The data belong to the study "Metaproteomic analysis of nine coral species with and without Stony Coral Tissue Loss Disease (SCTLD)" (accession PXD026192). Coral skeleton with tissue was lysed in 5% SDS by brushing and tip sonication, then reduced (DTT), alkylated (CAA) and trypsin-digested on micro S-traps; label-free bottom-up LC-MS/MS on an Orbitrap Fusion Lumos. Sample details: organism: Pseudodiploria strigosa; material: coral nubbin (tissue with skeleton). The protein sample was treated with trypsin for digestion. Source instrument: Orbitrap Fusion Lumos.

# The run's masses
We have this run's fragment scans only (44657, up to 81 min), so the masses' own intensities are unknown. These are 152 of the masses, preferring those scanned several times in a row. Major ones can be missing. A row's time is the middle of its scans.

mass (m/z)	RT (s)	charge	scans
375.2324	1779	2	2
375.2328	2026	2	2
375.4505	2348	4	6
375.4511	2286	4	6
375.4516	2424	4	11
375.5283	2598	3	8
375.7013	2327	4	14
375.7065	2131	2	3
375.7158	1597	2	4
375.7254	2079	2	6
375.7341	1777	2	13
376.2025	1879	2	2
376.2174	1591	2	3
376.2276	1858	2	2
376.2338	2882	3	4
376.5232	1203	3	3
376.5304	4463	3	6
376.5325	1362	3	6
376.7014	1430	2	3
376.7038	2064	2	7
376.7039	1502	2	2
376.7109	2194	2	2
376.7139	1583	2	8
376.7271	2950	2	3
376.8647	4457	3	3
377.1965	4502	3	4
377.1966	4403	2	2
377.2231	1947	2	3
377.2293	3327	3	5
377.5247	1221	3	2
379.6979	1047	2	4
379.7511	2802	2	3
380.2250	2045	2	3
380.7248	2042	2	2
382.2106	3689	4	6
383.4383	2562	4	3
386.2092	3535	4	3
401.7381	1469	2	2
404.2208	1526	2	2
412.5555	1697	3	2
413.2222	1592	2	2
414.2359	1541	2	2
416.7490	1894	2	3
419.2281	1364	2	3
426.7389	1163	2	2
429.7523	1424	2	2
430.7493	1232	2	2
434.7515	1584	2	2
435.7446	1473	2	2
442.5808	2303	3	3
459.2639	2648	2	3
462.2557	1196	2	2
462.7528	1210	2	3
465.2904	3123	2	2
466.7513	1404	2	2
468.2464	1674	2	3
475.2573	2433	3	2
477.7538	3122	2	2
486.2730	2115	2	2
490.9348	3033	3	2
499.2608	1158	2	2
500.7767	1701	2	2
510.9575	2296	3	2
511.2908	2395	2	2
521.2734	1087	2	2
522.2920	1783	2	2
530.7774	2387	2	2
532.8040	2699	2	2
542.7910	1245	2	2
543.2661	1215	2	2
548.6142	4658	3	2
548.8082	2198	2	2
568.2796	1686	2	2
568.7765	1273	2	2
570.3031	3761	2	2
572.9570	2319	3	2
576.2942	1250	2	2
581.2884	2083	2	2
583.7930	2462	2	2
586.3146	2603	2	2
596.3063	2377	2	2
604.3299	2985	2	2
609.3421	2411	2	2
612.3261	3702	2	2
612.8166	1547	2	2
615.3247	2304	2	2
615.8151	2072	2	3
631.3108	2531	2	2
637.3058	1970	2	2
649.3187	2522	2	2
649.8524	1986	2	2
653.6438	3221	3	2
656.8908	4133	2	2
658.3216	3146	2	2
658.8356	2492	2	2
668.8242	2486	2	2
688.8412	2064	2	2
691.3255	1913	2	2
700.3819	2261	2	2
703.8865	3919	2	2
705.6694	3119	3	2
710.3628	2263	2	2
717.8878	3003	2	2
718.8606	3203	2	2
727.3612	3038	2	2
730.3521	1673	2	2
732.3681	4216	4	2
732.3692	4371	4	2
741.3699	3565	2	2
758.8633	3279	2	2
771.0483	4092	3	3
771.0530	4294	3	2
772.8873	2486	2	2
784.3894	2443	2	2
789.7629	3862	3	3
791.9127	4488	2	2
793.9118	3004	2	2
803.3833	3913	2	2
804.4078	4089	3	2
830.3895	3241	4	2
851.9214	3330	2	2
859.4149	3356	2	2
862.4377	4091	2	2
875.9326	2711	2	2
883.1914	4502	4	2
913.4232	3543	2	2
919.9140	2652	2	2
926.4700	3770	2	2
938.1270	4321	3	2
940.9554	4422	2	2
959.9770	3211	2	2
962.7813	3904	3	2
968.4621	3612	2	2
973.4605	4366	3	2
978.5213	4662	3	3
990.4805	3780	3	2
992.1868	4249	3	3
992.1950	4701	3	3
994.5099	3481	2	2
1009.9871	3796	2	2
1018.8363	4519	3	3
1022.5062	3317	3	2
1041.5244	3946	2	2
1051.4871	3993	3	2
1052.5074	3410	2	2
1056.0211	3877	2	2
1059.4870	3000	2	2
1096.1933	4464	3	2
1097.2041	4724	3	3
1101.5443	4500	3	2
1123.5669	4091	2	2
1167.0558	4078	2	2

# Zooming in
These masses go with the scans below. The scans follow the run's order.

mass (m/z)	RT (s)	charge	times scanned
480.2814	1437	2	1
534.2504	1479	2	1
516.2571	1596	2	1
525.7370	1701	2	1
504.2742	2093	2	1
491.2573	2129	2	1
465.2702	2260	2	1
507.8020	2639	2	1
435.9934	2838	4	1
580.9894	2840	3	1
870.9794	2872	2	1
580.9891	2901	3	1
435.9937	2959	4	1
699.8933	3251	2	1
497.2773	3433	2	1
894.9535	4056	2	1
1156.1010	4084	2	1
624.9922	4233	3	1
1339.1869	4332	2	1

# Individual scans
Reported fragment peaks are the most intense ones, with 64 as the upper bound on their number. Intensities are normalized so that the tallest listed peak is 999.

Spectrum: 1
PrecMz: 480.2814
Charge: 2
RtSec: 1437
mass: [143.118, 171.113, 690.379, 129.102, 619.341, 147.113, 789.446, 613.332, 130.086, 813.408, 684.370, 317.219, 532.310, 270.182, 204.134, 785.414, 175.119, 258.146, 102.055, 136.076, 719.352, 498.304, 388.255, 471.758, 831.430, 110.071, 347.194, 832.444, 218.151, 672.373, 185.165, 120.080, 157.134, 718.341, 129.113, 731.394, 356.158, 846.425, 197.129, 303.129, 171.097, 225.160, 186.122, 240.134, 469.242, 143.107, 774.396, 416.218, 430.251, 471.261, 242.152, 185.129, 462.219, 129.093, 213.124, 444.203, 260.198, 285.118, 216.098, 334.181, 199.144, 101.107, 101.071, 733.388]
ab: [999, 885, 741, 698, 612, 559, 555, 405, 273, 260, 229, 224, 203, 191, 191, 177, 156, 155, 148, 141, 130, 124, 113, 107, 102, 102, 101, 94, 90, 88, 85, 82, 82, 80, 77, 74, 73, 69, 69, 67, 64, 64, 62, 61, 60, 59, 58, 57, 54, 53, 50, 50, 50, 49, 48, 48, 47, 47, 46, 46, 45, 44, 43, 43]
Match: AVVASGSALGK (very high, 99%)
Marked peaks:
147.113 y1
204.134 y2
317.219 y3
388.255 y4
532.310 y6
619.341 y7
690.379 y8
789.446 y9
171.113 b2
270.182 b3
129.102 y1-H2O
130.086 y1-NH3
186.122 y2-H2O
258.146 y6-NH3 2+
672.373 y8-H2O
143.118 a2
157.134 AL-CO internal
185.129 AL internal
199.144 VV internal
216.098 ASG internal
242.152 ALG internal
303.129 ASGS internal
101.107 Imm-K

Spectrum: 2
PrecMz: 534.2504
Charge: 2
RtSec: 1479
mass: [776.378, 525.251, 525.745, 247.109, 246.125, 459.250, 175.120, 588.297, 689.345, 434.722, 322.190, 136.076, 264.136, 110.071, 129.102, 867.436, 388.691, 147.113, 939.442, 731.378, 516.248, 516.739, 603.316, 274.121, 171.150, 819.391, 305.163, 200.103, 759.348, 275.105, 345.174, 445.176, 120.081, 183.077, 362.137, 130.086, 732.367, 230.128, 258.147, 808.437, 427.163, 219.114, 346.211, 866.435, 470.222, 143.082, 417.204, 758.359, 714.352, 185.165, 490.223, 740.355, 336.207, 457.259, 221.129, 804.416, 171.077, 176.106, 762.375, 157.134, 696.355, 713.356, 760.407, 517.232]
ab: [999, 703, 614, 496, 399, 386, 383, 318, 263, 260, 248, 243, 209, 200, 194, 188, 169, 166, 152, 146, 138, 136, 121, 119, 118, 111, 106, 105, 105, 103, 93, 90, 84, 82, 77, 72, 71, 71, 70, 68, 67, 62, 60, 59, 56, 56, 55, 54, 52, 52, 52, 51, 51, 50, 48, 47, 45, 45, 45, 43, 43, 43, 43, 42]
Match: QYSTEHFR (very high, 99%)
Marked peaks:
175.120 y1
322.190 y2
459.250 y3
588.297 y4
689.345 y5
345.174 y5 2+
776.378 y6
388.691 y6 2+
939.442 y7
470.222 y7 2+
305.163 y2-NH3
758.359 y6-H2O
759.348 y6-NH3
274.121 b2-H2O
275.105 b2-NH3
362.137 b3-NH3
264.136 a2
525.251 parent-H2O 2+
525.745 parent-NH3 2+
110.071 Imm-H
120.081 Imm-F
136.076 Imm-Y

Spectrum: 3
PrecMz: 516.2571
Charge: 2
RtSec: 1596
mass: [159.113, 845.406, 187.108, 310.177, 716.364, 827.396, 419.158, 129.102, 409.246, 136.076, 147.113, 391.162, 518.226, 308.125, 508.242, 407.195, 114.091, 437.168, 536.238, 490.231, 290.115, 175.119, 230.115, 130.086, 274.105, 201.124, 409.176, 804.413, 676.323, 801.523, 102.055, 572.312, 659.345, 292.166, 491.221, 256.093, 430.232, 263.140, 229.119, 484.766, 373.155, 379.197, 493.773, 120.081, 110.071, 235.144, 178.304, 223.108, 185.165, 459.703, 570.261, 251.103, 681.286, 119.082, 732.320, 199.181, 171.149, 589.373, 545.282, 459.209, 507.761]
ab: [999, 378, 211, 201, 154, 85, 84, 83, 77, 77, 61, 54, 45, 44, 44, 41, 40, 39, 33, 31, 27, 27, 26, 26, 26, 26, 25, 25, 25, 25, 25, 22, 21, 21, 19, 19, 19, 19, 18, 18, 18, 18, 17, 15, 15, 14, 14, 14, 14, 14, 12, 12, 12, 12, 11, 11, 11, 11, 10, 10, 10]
Match: SVEGSYVYK (very high, 99%)
Marked peaks:
147.113 y1
310.177 y2
409.246 y3
572.312 y4
659.345 y5
716.364 y6
845.406 y7
187.108 b2
129.102 y1-H2O
130.086 y1-NH3
292.166 y2-H2O
827.396 y7-H2O
159.113 a2
201.124 VE-CO internal
223.108 SY-CO internal
229.119 VE internal
235.144 YV-CO internal
251.103 SY internal
256.093 EGS-H2O internal
263.140 YV internal
274.105 EGS internal
290.115 GSY-H2O internal
308.125 GSY internal
407.195 GSYV internal
437.168 EGSY internal
102.055 Imm-E
136.076 Imm-Y

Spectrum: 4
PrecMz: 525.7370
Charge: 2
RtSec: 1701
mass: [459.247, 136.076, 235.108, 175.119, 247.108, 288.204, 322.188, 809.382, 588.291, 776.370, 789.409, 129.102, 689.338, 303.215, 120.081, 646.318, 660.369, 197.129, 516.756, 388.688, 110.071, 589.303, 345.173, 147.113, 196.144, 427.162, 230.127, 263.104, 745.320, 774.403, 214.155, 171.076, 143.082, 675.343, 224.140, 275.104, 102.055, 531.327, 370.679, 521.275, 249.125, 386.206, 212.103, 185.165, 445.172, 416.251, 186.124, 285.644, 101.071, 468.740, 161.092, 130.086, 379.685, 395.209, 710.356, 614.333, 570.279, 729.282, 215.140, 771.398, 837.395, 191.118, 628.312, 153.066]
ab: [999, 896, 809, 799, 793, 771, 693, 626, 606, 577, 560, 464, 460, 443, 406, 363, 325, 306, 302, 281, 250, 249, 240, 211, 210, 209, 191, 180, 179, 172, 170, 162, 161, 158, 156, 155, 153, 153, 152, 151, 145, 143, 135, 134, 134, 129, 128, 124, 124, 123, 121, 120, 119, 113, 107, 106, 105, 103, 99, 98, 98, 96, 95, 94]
Against scan 2, this peptide measures about 17.03 Da lighter. Recurring here: that scan's y1, y2, y3, y4, y5, y5 2+, y6 and y6 2+.
Match: (pyro)-QYSTEHFR (very high, 99%)
Marked peaks:
175.119 y1
322.188 y2
459.247 y3
588.291 y4
689.338 y5
345.173 y5 2+
776.370 y6
388.688 y6 2+
275.104 b2
729.282 b6
570.279 y4-H2O
285.644 y4-H2O 2+
379.685 y6-H2O 2+
445.172 b4-H2O
247.108 a2
101.071 Imm-Q
102.055 Imm-E
110.071 Imm-H
120.081 Imm-F
136.076 Imm-Y

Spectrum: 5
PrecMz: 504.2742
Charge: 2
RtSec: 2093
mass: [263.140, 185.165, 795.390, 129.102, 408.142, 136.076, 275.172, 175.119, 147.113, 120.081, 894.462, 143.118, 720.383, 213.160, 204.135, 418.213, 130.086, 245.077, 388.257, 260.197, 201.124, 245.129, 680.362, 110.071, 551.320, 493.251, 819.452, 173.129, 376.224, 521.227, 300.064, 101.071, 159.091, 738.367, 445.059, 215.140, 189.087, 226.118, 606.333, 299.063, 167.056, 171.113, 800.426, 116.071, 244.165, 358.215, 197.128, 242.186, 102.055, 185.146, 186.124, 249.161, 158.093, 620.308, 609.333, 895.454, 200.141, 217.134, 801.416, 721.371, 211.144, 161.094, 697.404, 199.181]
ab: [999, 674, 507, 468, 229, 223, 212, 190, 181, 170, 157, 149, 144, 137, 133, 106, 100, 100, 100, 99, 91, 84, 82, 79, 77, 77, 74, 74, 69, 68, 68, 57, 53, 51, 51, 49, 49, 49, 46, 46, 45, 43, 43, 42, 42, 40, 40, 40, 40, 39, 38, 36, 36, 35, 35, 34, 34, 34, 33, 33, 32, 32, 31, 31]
Match: LVEDYLAGK (very high, 98%)
Marked peaks:
147.113 y1
204.135 y2
275.172 y3
388.257 y4
551.320 y5
795.390 y7
894.462 y8
213.160 b2
129.102 y1-H2O
130.086 y1-NH3
186.124 y2-H2O
185.165 a2
408.142 EDY internal
521.227 EDYL internal
102.055 Imm-E
136.076 Imm-Y

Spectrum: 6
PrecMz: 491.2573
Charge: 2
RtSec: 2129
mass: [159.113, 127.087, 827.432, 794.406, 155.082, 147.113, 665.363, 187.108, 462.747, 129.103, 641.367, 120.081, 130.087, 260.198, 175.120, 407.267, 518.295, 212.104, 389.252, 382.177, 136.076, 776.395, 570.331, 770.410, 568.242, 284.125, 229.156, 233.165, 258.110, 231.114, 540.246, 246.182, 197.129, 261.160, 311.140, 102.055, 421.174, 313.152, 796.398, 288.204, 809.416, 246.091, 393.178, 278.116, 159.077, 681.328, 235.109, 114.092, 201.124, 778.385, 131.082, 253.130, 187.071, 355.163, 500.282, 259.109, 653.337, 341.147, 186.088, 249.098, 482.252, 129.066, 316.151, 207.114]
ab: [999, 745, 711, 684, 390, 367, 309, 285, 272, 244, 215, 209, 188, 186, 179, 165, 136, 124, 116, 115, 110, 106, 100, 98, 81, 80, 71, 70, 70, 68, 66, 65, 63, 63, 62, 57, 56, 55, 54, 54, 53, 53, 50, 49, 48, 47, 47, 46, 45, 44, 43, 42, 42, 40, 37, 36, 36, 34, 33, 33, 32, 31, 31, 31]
Match: GPGEAYFIK (very high, 99%)
Marked peaks:
147.113 y1
260.198 y2
407.267 y3
570.331 y4
641.367 y5
770.410 y6
827.432 y7
462.747 y8 2+
155.082 b2
212.104 b3
341.147 b4
129.103 y1-H2O
130.087 y1-NH3
809.416 y7-H2O
127.087 a2
313.152 a4
482.252 parent-H2O 2+
159.077 GE-CO internal
187.071 GE internal
207.114 AY-CO internal
233.165 FI-CO internal
235.109 AY internal
258.110 GEA internal
261.160 FI internal
284.125 PGE internal
311.140 YF internal
355.163 PGEA internal
382.177 AYF internal
421.174 GEAY internal
102.055 Imm-E
120.081 Imm-F
136.076 Imm-Y

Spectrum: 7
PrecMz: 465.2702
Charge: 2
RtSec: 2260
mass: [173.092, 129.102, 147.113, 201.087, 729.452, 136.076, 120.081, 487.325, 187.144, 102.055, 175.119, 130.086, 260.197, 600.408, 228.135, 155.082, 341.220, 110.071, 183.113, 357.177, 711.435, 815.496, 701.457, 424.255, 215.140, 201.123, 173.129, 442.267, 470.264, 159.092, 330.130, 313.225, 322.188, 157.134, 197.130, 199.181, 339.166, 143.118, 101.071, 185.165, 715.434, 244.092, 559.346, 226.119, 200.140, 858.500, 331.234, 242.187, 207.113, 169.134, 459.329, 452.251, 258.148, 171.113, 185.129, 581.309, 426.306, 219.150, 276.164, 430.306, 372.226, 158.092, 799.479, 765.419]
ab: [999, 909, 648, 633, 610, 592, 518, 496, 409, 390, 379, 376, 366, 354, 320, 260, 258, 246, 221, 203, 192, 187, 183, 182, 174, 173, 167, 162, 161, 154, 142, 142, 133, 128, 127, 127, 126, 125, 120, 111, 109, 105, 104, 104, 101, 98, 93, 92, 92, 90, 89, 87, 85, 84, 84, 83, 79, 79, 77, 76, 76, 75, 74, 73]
Match: AEELGGLIK (very high, 98%)
Marked peaks:
147.113 y1
260.197 y2
430.306 y4
487.325 y5
600.408 y6
729.452 y7
858.500 y8
201.087 b2
330.130 b3
129.102 y1-H2O
130.086 y1-NH3
242.187 y2-H2O
711.435 y7-H2O
765.419 b8-H2O
173.092 a2
228.135 LGG internal
341.220 LGGL internal
357.177 ELGG internal
102.055 Imm-E

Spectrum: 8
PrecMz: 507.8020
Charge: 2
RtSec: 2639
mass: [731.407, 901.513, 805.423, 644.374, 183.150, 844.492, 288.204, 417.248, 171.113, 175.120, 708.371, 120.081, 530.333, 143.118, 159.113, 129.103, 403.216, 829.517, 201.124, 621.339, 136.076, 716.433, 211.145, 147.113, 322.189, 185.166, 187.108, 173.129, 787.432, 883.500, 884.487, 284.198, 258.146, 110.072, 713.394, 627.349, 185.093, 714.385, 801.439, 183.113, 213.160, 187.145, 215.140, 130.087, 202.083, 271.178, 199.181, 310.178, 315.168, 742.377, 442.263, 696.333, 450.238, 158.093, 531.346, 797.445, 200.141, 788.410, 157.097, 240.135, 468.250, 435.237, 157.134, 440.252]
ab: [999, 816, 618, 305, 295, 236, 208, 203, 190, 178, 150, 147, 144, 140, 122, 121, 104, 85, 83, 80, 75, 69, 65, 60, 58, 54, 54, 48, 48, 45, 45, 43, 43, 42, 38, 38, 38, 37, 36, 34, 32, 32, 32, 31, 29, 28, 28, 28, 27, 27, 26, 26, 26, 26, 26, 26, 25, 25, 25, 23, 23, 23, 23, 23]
Match: LGLSNIELR (very high, 99%)
Marked peaks:
175.120 y1
288.204 y2
417.248 y3
530.333 y4
644.374 y5
731.407 y6
844.492 y7
901.513 y8
171.113 b2
284.198 b3
158.093 y1-NH3
271.178 y2-NH3
627.349 y5-NH3
713.394 y6-H2O
714.385 y6-NH3
883.500 y8-H2O
884.487 y8-NH3
468.250 b5-NH3
143.118 a2
173.129 LS-CO internal
183.113 LS-H2O internal
201.124 LS internal
202.083 SN internal
240.135 GLS-H2O internal
258.146 GLS internal
315.168 LSN internal

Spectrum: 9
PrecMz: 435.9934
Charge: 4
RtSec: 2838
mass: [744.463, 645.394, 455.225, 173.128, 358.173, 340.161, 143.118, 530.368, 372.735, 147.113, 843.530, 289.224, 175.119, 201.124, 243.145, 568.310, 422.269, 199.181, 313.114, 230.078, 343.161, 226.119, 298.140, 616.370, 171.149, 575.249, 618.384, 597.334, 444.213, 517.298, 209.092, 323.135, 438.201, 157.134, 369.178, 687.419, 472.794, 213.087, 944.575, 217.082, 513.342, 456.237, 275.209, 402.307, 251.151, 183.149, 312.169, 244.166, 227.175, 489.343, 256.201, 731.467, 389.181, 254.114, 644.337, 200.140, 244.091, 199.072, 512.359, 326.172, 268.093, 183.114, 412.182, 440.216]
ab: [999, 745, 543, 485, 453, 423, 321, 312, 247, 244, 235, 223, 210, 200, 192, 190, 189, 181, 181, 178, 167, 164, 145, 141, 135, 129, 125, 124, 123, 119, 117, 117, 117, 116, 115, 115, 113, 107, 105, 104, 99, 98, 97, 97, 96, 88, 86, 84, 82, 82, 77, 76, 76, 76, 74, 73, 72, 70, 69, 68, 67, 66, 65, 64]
Match: NKDPLNDTVVDQLK(me)K (moderate, 80%) / NKDPLNDTVVDQLKK(me) (very low, 5%)
Marked peaks for the leading candidate:
147.113 y1
289.224 y2
402.307 y3
530.368 y4
645.394 y5
744.463 y6
372.735 y6 2+
843.530 y7
422.269 y7 2+
944.575 y8
472.794 y8 2+
243.145 b2
358.173 b3
455.225 b4
568.310 b5
512.359 y4-H2O
513.342 y4-NH3
226.119 b2-NH3
340.161 b3-H2O
438.201 b4-NH3
173.128 TV-CO internal
183.114 TV-H2O internal
199.072 DT-H2O internal
201.124 TV internal
213.087 DP internal
217.082 DT internal
230.078 ND internal
244.091 DQ internal
256.201 LK(me) internal
326.172 DPL internal
343.161 LND internal
440.216 DPLN internal

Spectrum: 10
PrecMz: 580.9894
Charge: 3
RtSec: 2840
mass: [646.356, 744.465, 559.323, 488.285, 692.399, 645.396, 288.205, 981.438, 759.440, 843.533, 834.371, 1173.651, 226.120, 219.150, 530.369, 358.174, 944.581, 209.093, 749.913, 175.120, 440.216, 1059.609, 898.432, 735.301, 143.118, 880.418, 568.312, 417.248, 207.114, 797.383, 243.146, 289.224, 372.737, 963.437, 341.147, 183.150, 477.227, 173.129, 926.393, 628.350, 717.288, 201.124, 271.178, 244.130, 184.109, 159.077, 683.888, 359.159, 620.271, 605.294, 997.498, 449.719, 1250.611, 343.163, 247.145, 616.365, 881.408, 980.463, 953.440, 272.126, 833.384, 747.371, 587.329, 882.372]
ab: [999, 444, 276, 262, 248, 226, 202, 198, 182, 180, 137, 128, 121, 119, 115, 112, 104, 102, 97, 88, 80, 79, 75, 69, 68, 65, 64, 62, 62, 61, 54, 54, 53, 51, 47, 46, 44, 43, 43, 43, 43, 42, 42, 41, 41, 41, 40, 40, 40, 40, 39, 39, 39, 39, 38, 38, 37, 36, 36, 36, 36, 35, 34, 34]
Match: NKDPLNDTVVDQLKK(me) (low, 60%) / NKDPLNDTVVDQLK(me)K (very low, 30%)
Marked peaks for the leading candidate:
289.224 y2
530.369 y4
645.396 y5
744.465 y6
372.737 y6 2+
843.533 y7
944.581 y8
1059.609 y9
1173.651 y10
587.329 y10 2+
692.399 y12 2+
749.913 y13 2+
243.146 b2
358.174 b3
568.312 b5
797.383 b7
898.432 b8
449.719 b8 2+
997.498 b9
143.118 y1-H2O
683.888 y12-NH3 2+
226.120 b2-NH3
341.147 b3-NH3
880.418 b8-H2O
881.408 b8-NH3
343.163 LND internal
440.216 DPLN internal

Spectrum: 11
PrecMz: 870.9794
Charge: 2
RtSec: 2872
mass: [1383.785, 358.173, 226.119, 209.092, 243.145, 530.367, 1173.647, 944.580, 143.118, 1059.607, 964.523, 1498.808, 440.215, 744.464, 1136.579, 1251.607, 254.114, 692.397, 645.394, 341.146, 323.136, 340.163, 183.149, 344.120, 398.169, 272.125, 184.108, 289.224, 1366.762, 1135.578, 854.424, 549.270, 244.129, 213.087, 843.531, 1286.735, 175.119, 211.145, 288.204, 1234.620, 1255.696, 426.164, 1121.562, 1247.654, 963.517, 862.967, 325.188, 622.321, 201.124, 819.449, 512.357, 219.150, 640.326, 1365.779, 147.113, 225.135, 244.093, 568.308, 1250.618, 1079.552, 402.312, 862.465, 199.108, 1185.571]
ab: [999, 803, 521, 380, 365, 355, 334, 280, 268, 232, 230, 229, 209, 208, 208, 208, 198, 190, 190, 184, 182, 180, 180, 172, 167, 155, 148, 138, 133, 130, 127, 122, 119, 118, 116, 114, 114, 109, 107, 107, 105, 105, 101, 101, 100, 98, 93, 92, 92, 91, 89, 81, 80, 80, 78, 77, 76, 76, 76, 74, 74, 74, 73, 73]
Match: NKDPLNDTVVDQLK(me)K (moderate, 80%) / NKDPLNDTVVDQLKK(me) (very low, 10%)
Marked peaks for the leading candidate:
147.113 y1
289.224 y2
402.312 y3
530.367 y4
645.394 y5
744.464 y6
843.531 y7
944.580 y8
1059.607 y9
1173.647 y10
1286.735 y11
1383.785 y12
692.397 y12 2+
1498.808 y13
243.145 b2
358.173 b3
568.308 b5
512.357 y4-H2O
1365.779 y12-H2O
1366.762 y12-NH3
225.135 b2-H2O
226.119 b2-NH3
340.163 b3-H2O
341.146 b3-NH3
862.465 parent-NH3 2+
183.149 PL-CO internal
201.124 TV internal
211.145 PL internal
213.087 DP internal
244.093 DQ internal
244.129 KD internal
325.188 PLN internal
440.215 DPLN internal
640.326 PLNDTV internal
862.967 parent-NH3 2+ M+1

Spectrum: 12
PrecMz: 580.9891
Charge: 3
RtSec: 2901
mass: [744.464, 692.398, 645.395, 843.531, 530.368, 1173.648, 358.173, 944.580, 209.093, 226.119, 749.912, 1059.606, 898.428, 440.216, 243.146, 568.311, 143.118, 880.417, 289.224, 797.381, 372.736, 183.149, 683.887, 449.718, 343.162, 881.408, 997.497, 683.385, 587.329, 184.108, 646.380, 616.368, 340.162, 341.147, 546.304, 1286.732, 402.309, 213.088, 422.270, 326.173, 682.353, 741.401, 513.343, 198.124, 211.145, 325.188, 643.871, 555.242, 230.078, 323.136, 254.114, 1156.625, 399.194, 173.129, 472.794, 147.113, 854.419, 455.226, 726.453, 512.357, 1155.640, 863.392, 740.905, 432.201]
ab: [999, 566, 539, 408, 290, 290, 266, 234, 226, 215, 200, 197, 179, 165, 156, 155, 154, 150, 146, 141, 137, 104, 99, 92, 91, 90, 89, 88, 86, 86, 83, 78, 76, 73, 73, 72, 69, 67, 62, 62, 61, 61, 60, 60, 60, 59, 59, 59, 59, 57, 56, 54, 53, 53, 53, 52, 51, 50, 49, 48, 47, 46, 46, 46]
Match: NKDPLNDTVVDQLK(me)K (moderate, 75%) / NKDPLNDTVVDQLKK(me) (very low, 15%)
Marked peaks for the leading candidate:
147.113 y1
289.224 y2
402.309 y3
530.368 y4
645.395 y5
744.464 y6
372.736 y6 2+
843.531 y7
422.270 y7 2+
944.580 y8
472.794 y8 2+
1059.606 y9
1173.648 y10
587.329 y10 2+
1286.732 y11
643.871 y11 2+
692.398 y12 2+
749.912 y13 2+
243.146 b2
358.173 b3
455.226 b4
568.311 b5
682.353 b6
797.381 b7
399.194 b7 2+
898.428 b8
449.718 b8 2+
997.497 b9
512.357 y4-H2O
513.343 y4-NH3
726.453 y6-H2O
1155.640 y10-H2O
1156.625 y10-NH3
683.887 y12-NH3 2+
740.905 y13-H2O 2+
741.401 y13-NH3 2+
226.119 b2-NH3
340.162 b3-H2O
341.147 b3-NH3
880.417 b8-H2O
881.408 b8-NH3
183.149 PL-CO internal
211.145 PL internal
213.088 DP internal
230.078 ND internal
325.188 PLN internal
326.173 DPL internal
343.162 LND internal
440.216 DPLN internal

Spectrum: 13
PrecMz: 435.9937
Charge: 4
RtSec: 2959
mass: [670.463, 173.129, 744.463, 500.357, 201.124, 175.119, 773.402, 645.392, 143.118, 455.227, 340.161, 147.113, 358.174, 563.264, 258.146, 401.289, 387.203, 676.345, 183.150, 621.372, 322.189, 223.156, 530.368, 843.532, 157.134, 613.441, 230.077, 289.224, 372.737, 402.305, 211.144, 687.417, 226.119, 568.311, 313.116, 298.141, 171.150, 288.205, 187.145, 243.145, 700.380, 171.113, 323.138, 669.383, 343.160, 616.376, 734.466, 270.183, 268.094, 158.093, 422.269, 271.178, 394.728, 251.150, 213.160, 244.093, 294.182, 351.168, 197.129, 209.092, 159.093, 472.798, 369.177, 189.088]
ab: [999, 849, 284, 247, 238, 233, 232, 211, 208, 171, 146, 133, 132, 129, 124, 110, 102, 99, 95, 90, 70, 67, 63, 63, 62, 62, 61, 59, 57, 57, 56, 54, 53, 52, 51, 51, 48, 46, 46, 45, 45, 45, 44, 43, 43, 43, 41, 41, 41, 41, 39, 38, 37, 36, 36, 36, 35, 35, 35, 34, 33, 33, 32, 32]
Match: NKDPLNDTVVDQLK(me)K (moderate, 80%) / NKDPLNDTVVDQLKK(me) (very low, 5%)
Marked peaks for the leading candidate:
147.113 y1
289.224 y2
402.305 y3
530.368 y4
645.392 y5
744.463 y6
372.737 y6 2+
843.532 y7
422.269 y7 2+
472.798 y8 2+
243.145 b2
358.174 b3
455.227 b4
568.311 b5
226.119 b2-NH3
340.161 b3-H2O
343.160 LND internal

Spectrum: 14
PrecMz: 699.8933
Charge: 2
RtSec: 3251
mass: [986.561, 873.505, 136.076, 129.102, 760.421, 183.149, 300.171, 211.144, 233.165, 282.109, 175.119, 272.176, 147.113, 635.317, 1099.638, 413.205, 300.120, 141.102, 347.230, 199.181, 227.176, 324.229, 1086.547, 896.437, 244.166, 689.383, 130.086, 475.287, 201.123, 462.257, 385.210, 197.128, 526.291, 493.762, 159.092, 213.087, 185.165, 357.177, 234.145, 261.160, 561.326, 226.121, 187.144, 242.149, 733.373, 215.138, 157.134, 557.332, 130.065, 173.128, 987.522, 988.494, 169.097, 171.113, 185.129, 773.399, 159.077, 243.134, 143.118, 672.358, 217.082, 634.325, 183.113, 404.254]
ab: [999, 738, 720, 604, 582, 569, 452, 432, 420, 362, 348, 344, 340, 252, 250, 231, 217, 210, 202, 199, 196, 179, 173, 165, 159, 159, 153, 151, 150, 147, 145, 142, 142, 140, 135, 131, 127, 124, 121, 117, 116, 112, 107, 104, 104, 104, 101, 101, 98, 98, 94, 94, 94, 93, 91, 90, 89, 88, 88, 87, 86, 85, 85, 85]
Match: DSPIILAQVDSLK (high, 90%)
Marked peaks:
147.113 y1
347.230 y3
462.257 y4
561.326 y5
689.383 y6
760.421 y7
873.505 y8
300.120 b3
413.205 b4
526.291 b5
129.102 y1-H2O
130.086 y1-NH3
672.358 y6-NH3
282.109 b3-H2O
385.210 a4
324.229 PII internal

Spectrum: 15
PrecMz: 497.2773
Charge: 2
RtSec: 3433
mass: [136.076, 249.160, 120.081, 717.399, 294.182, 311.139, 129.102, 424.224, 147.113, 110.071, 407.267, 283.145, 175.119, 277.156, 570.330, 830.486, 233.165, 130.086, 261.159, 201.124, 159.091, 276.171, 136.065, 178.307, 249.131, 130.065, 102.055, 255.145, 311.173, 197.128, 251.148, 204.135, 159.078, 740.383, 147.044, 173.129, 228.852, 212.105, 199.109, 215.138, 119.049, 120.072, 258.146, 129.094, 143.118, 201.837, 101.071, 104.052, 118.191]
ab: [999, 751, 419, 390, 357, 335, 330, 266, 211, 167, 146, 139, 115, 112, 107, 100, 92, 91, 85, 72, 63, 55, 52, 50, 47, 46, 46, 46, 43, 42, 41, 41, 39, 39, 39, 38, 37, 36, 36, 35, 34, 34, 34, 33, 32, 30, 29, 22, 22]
Match: YIFYLFK (very high, 99%)
Marked peaks:
147.113 y1
294.182 y2
407.267 y3
570.330 y4
717.399 y5
830.486 y6
277.156 b2
424.224 b3
129.102 y1-H2O
130.086 y1-NH3
276.171 y2-H2O
249.160 a2
233.165 IF-CO internal
261.159 IF internal
283.145 FY-CO internal
311.139 FY internal
120.081 Imm-F
136.076 Imm-Y

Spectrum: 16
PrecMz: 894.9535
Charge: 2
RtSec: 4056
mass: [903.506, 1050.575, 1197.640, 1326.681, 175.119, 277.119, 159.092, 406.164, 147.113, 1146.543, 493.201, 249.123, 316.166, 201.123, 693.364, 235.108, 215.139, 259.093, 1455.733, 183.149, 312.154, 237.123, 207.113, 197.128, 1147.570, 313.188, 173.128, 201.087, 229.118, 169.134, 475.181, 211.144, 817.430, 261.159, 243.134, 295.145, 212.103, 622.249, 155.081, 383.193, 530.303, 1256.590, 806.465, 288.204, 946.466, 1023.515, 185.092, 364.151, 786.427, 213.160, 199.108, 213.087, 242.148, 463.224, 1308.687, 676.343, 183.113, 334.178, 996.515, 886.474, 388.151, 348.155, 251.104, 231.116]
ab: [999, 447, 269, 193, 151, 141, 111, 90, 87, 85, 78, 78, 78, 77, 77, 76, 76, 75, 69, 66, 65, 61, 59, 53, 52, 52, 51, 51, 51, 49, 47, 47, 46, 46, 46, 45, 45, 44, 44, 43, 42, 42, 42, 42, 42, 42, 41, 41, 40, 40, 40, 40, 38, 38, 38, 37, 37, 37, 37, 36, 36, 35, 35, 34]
Match: VSFEEFFPIYQNLR (very high, 99%)
Marked peaks:
175.119 y1
288.204 y2
530.303 y4
693.364 y5
806.465 y6
903.506 y7
1050.575 y8
1197.640 y9
1326.681 y10
1455.733 y11
334.178 b3
463.224 b4
676.343 y5-NH3
886.474 y7-NH3
1308.687 y10-H2O
316.166 b3-H2O
183.149 PI-CO internal
207.113 SF-CO internal
211.144 PI internal
235.108 SF internal
249.123 FE-CO internal
259.093 EE internal
277.119 FE internal
295.145 FF internal
364.151 SFE internal
388.151 FEE-H2O internal
406.164 FEE internal

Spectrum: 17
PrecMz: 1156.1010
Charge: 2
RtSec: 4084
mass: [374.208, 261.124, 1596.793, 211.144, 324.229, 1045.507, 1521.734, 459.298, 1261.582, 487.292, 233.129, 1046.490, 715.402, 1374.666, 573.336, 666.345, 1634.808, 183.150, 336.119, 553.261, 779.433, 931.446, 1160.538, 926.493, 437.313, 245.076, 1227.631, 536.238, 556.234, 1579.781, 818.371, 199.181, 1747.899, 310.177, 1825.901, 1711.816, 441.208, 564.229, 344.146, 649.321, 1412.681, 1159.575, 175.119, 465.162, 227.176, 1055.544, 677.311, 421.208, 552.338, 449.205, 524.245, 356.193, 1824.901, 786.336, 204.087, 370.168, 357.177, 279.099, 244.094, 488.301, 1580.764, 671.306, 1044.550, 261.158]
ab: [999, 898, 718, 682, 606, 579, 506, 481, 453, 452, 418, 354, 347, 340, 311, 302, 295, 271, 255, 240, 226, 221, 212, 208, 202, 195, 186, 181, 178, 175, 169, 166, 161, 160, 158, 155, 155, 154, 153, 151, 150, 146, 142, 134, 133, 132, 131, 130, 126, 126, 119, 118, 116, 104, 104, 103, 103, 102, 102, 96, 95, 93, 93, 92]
Match: YPLIIDPSGQATEFLLNEYK (very high, 99%)
Marked peaks:
310.177 y2
553.261 y4
666.345 y5
779.433 y6
926.493 y7
1055.544 y8
1227.631 y10
1596.793 y14
1711.816 y15
1824.901 y16
261.124 b2
374.208 b3
487.292 b4
715.402 b6
421.208 y3-H2O
536.238 y4-NH3
649.321 y5-NH3
1579.781 y14-NH3
356.193 b3-H2O
233.129 a2
459.298 a4
183.150 PL-CO internal
199.181 LI-CO internal
211.144 PL internal
227.176 LI internal
244.094 NE internal
261.158 FL internal
324.229 PLI internal
357.177 LNE internal
437.313 PLII internal
441.208 PSGQA internal
449.205 ATEF internal
552.338 PLIID internal
1825.901 y16 M+1

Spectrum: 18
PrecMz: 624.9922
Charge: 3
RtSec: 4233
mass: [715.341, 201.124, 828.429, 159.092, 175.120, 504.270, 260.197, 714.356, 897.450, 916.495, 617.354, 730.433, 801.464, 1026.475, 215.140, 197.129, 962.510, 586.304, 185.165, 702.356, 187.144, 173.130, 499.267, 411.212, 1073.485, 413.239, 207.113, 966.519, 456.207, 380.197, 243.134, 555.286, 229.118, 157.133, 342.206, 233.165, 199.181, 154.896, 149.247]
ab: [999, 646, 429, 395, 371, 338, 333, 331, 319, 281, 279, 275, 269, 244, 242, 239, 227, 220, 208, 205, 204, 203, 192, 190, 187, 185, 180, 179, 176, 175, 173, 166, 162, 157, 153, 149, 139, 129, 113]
Match: NRLN(deam)SELEDALIDLEK (low, 60%) / N(deam)RLNSELEDALIDLEK (very low, 35%)
Marked peaks for the leading candidate:
504.270 y4
617.354 y5
730.433 y6
801.464 y7
916.495 y8
499.267 b4
586.304 b5
715.341 b6
828.429 b7
342.206 LID internal
413.239 DALI internal

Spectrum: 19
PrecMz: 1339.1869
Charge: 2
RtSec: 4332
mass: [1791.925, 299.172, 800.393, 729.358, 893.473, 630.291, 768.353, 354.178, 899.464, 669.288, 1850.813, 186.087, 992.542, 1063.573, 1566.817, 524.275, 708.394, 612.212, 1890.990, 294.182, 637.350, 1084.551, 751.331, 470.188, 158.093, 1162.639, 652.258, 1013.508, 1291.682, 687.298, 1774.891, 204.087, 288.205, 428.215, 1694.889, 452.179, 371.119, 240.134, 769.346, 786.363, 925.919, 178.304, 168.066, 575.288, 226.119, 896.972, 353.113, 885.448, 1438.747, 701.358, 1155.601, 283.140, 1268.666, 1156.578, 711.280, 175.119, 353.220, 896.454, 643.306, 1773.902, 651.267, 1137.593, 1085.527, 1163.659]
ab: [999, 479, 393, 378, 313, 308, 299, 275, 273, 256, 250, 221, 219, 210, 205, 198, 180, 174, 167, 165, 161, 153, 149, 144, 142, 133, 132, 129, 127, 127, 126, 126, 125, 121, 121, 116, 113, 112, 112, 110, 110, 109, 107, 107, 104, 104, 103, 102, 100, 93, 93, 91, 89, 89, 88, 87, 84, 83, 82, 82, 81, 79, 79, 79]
Match: NAIEDGSVVPGAGAFEVAVNAALTEFK via the M+1 peak (very high, 99%)
Marked peaks:
294.182 y2
524.275 y4
637.350 y5
708.394 y6
893.473 y8
992.542 y9
1063.573 y10
1162.639 y11
1291.682 y12
1438.747 y13
1566.817 y15
1694.889 y17
1791.925 y18
896.454 y18 2+
1890.990 y19
186.087 b2
299.172 b3
428.215 b4
687.298 b7
786.363 b8
885.448 b9
1773.902 y18-H2O
1774.891 y18-NH3
669.288 b7-H2O
768.353 b8-H2O
769.346 b8-NH3
158.093 a2
226.119 PGA internal
283.140 PGAG internal
353.220 VVPG internal
354.178 PGAGA internal

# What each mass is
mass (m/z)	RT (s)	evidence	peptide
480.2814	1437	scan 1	AVVASGSALGK
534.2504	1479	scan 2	QYSTEHFR
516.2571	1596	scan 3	SVEGSYVYK
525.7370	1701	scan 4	(pyro)-QYSTEHFR
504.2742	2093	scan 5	LVEDYLAGK
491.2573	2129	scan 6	GPGEAYFIK
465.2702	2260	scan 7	AEELGGLIK
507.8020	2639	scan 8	LGLSNIELR
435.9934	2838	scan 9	NKDPLNDTVVDQLK(me)K (site uncertain)
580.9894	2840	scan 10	NKDPLNDTVVDQLKK(me) (site uncertain)
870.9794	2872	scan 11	NKDPLNDTVVDQLK(me)K (site uncertain)
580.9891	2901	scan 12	NKDPLNDTVVDQLK(me)K (site uncertain)
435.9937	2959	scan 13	NKDPLNDTVVDQLK(me)K (site uncertain)
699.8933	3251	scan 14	DSPIILAQVDSLK
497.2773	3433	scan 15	YIFYLFK
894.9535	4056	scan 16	VSFEEFFPIYQNLR
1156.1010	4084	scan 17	YPLIIDPSGQATEFLLNEYK
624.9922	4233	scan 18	NRLN(deam)SELEDALIDLEK (site uncertain)
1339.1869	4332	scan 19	NAIEDGSVVPGAGAFEVAVNAALTEFK via the M+1 peak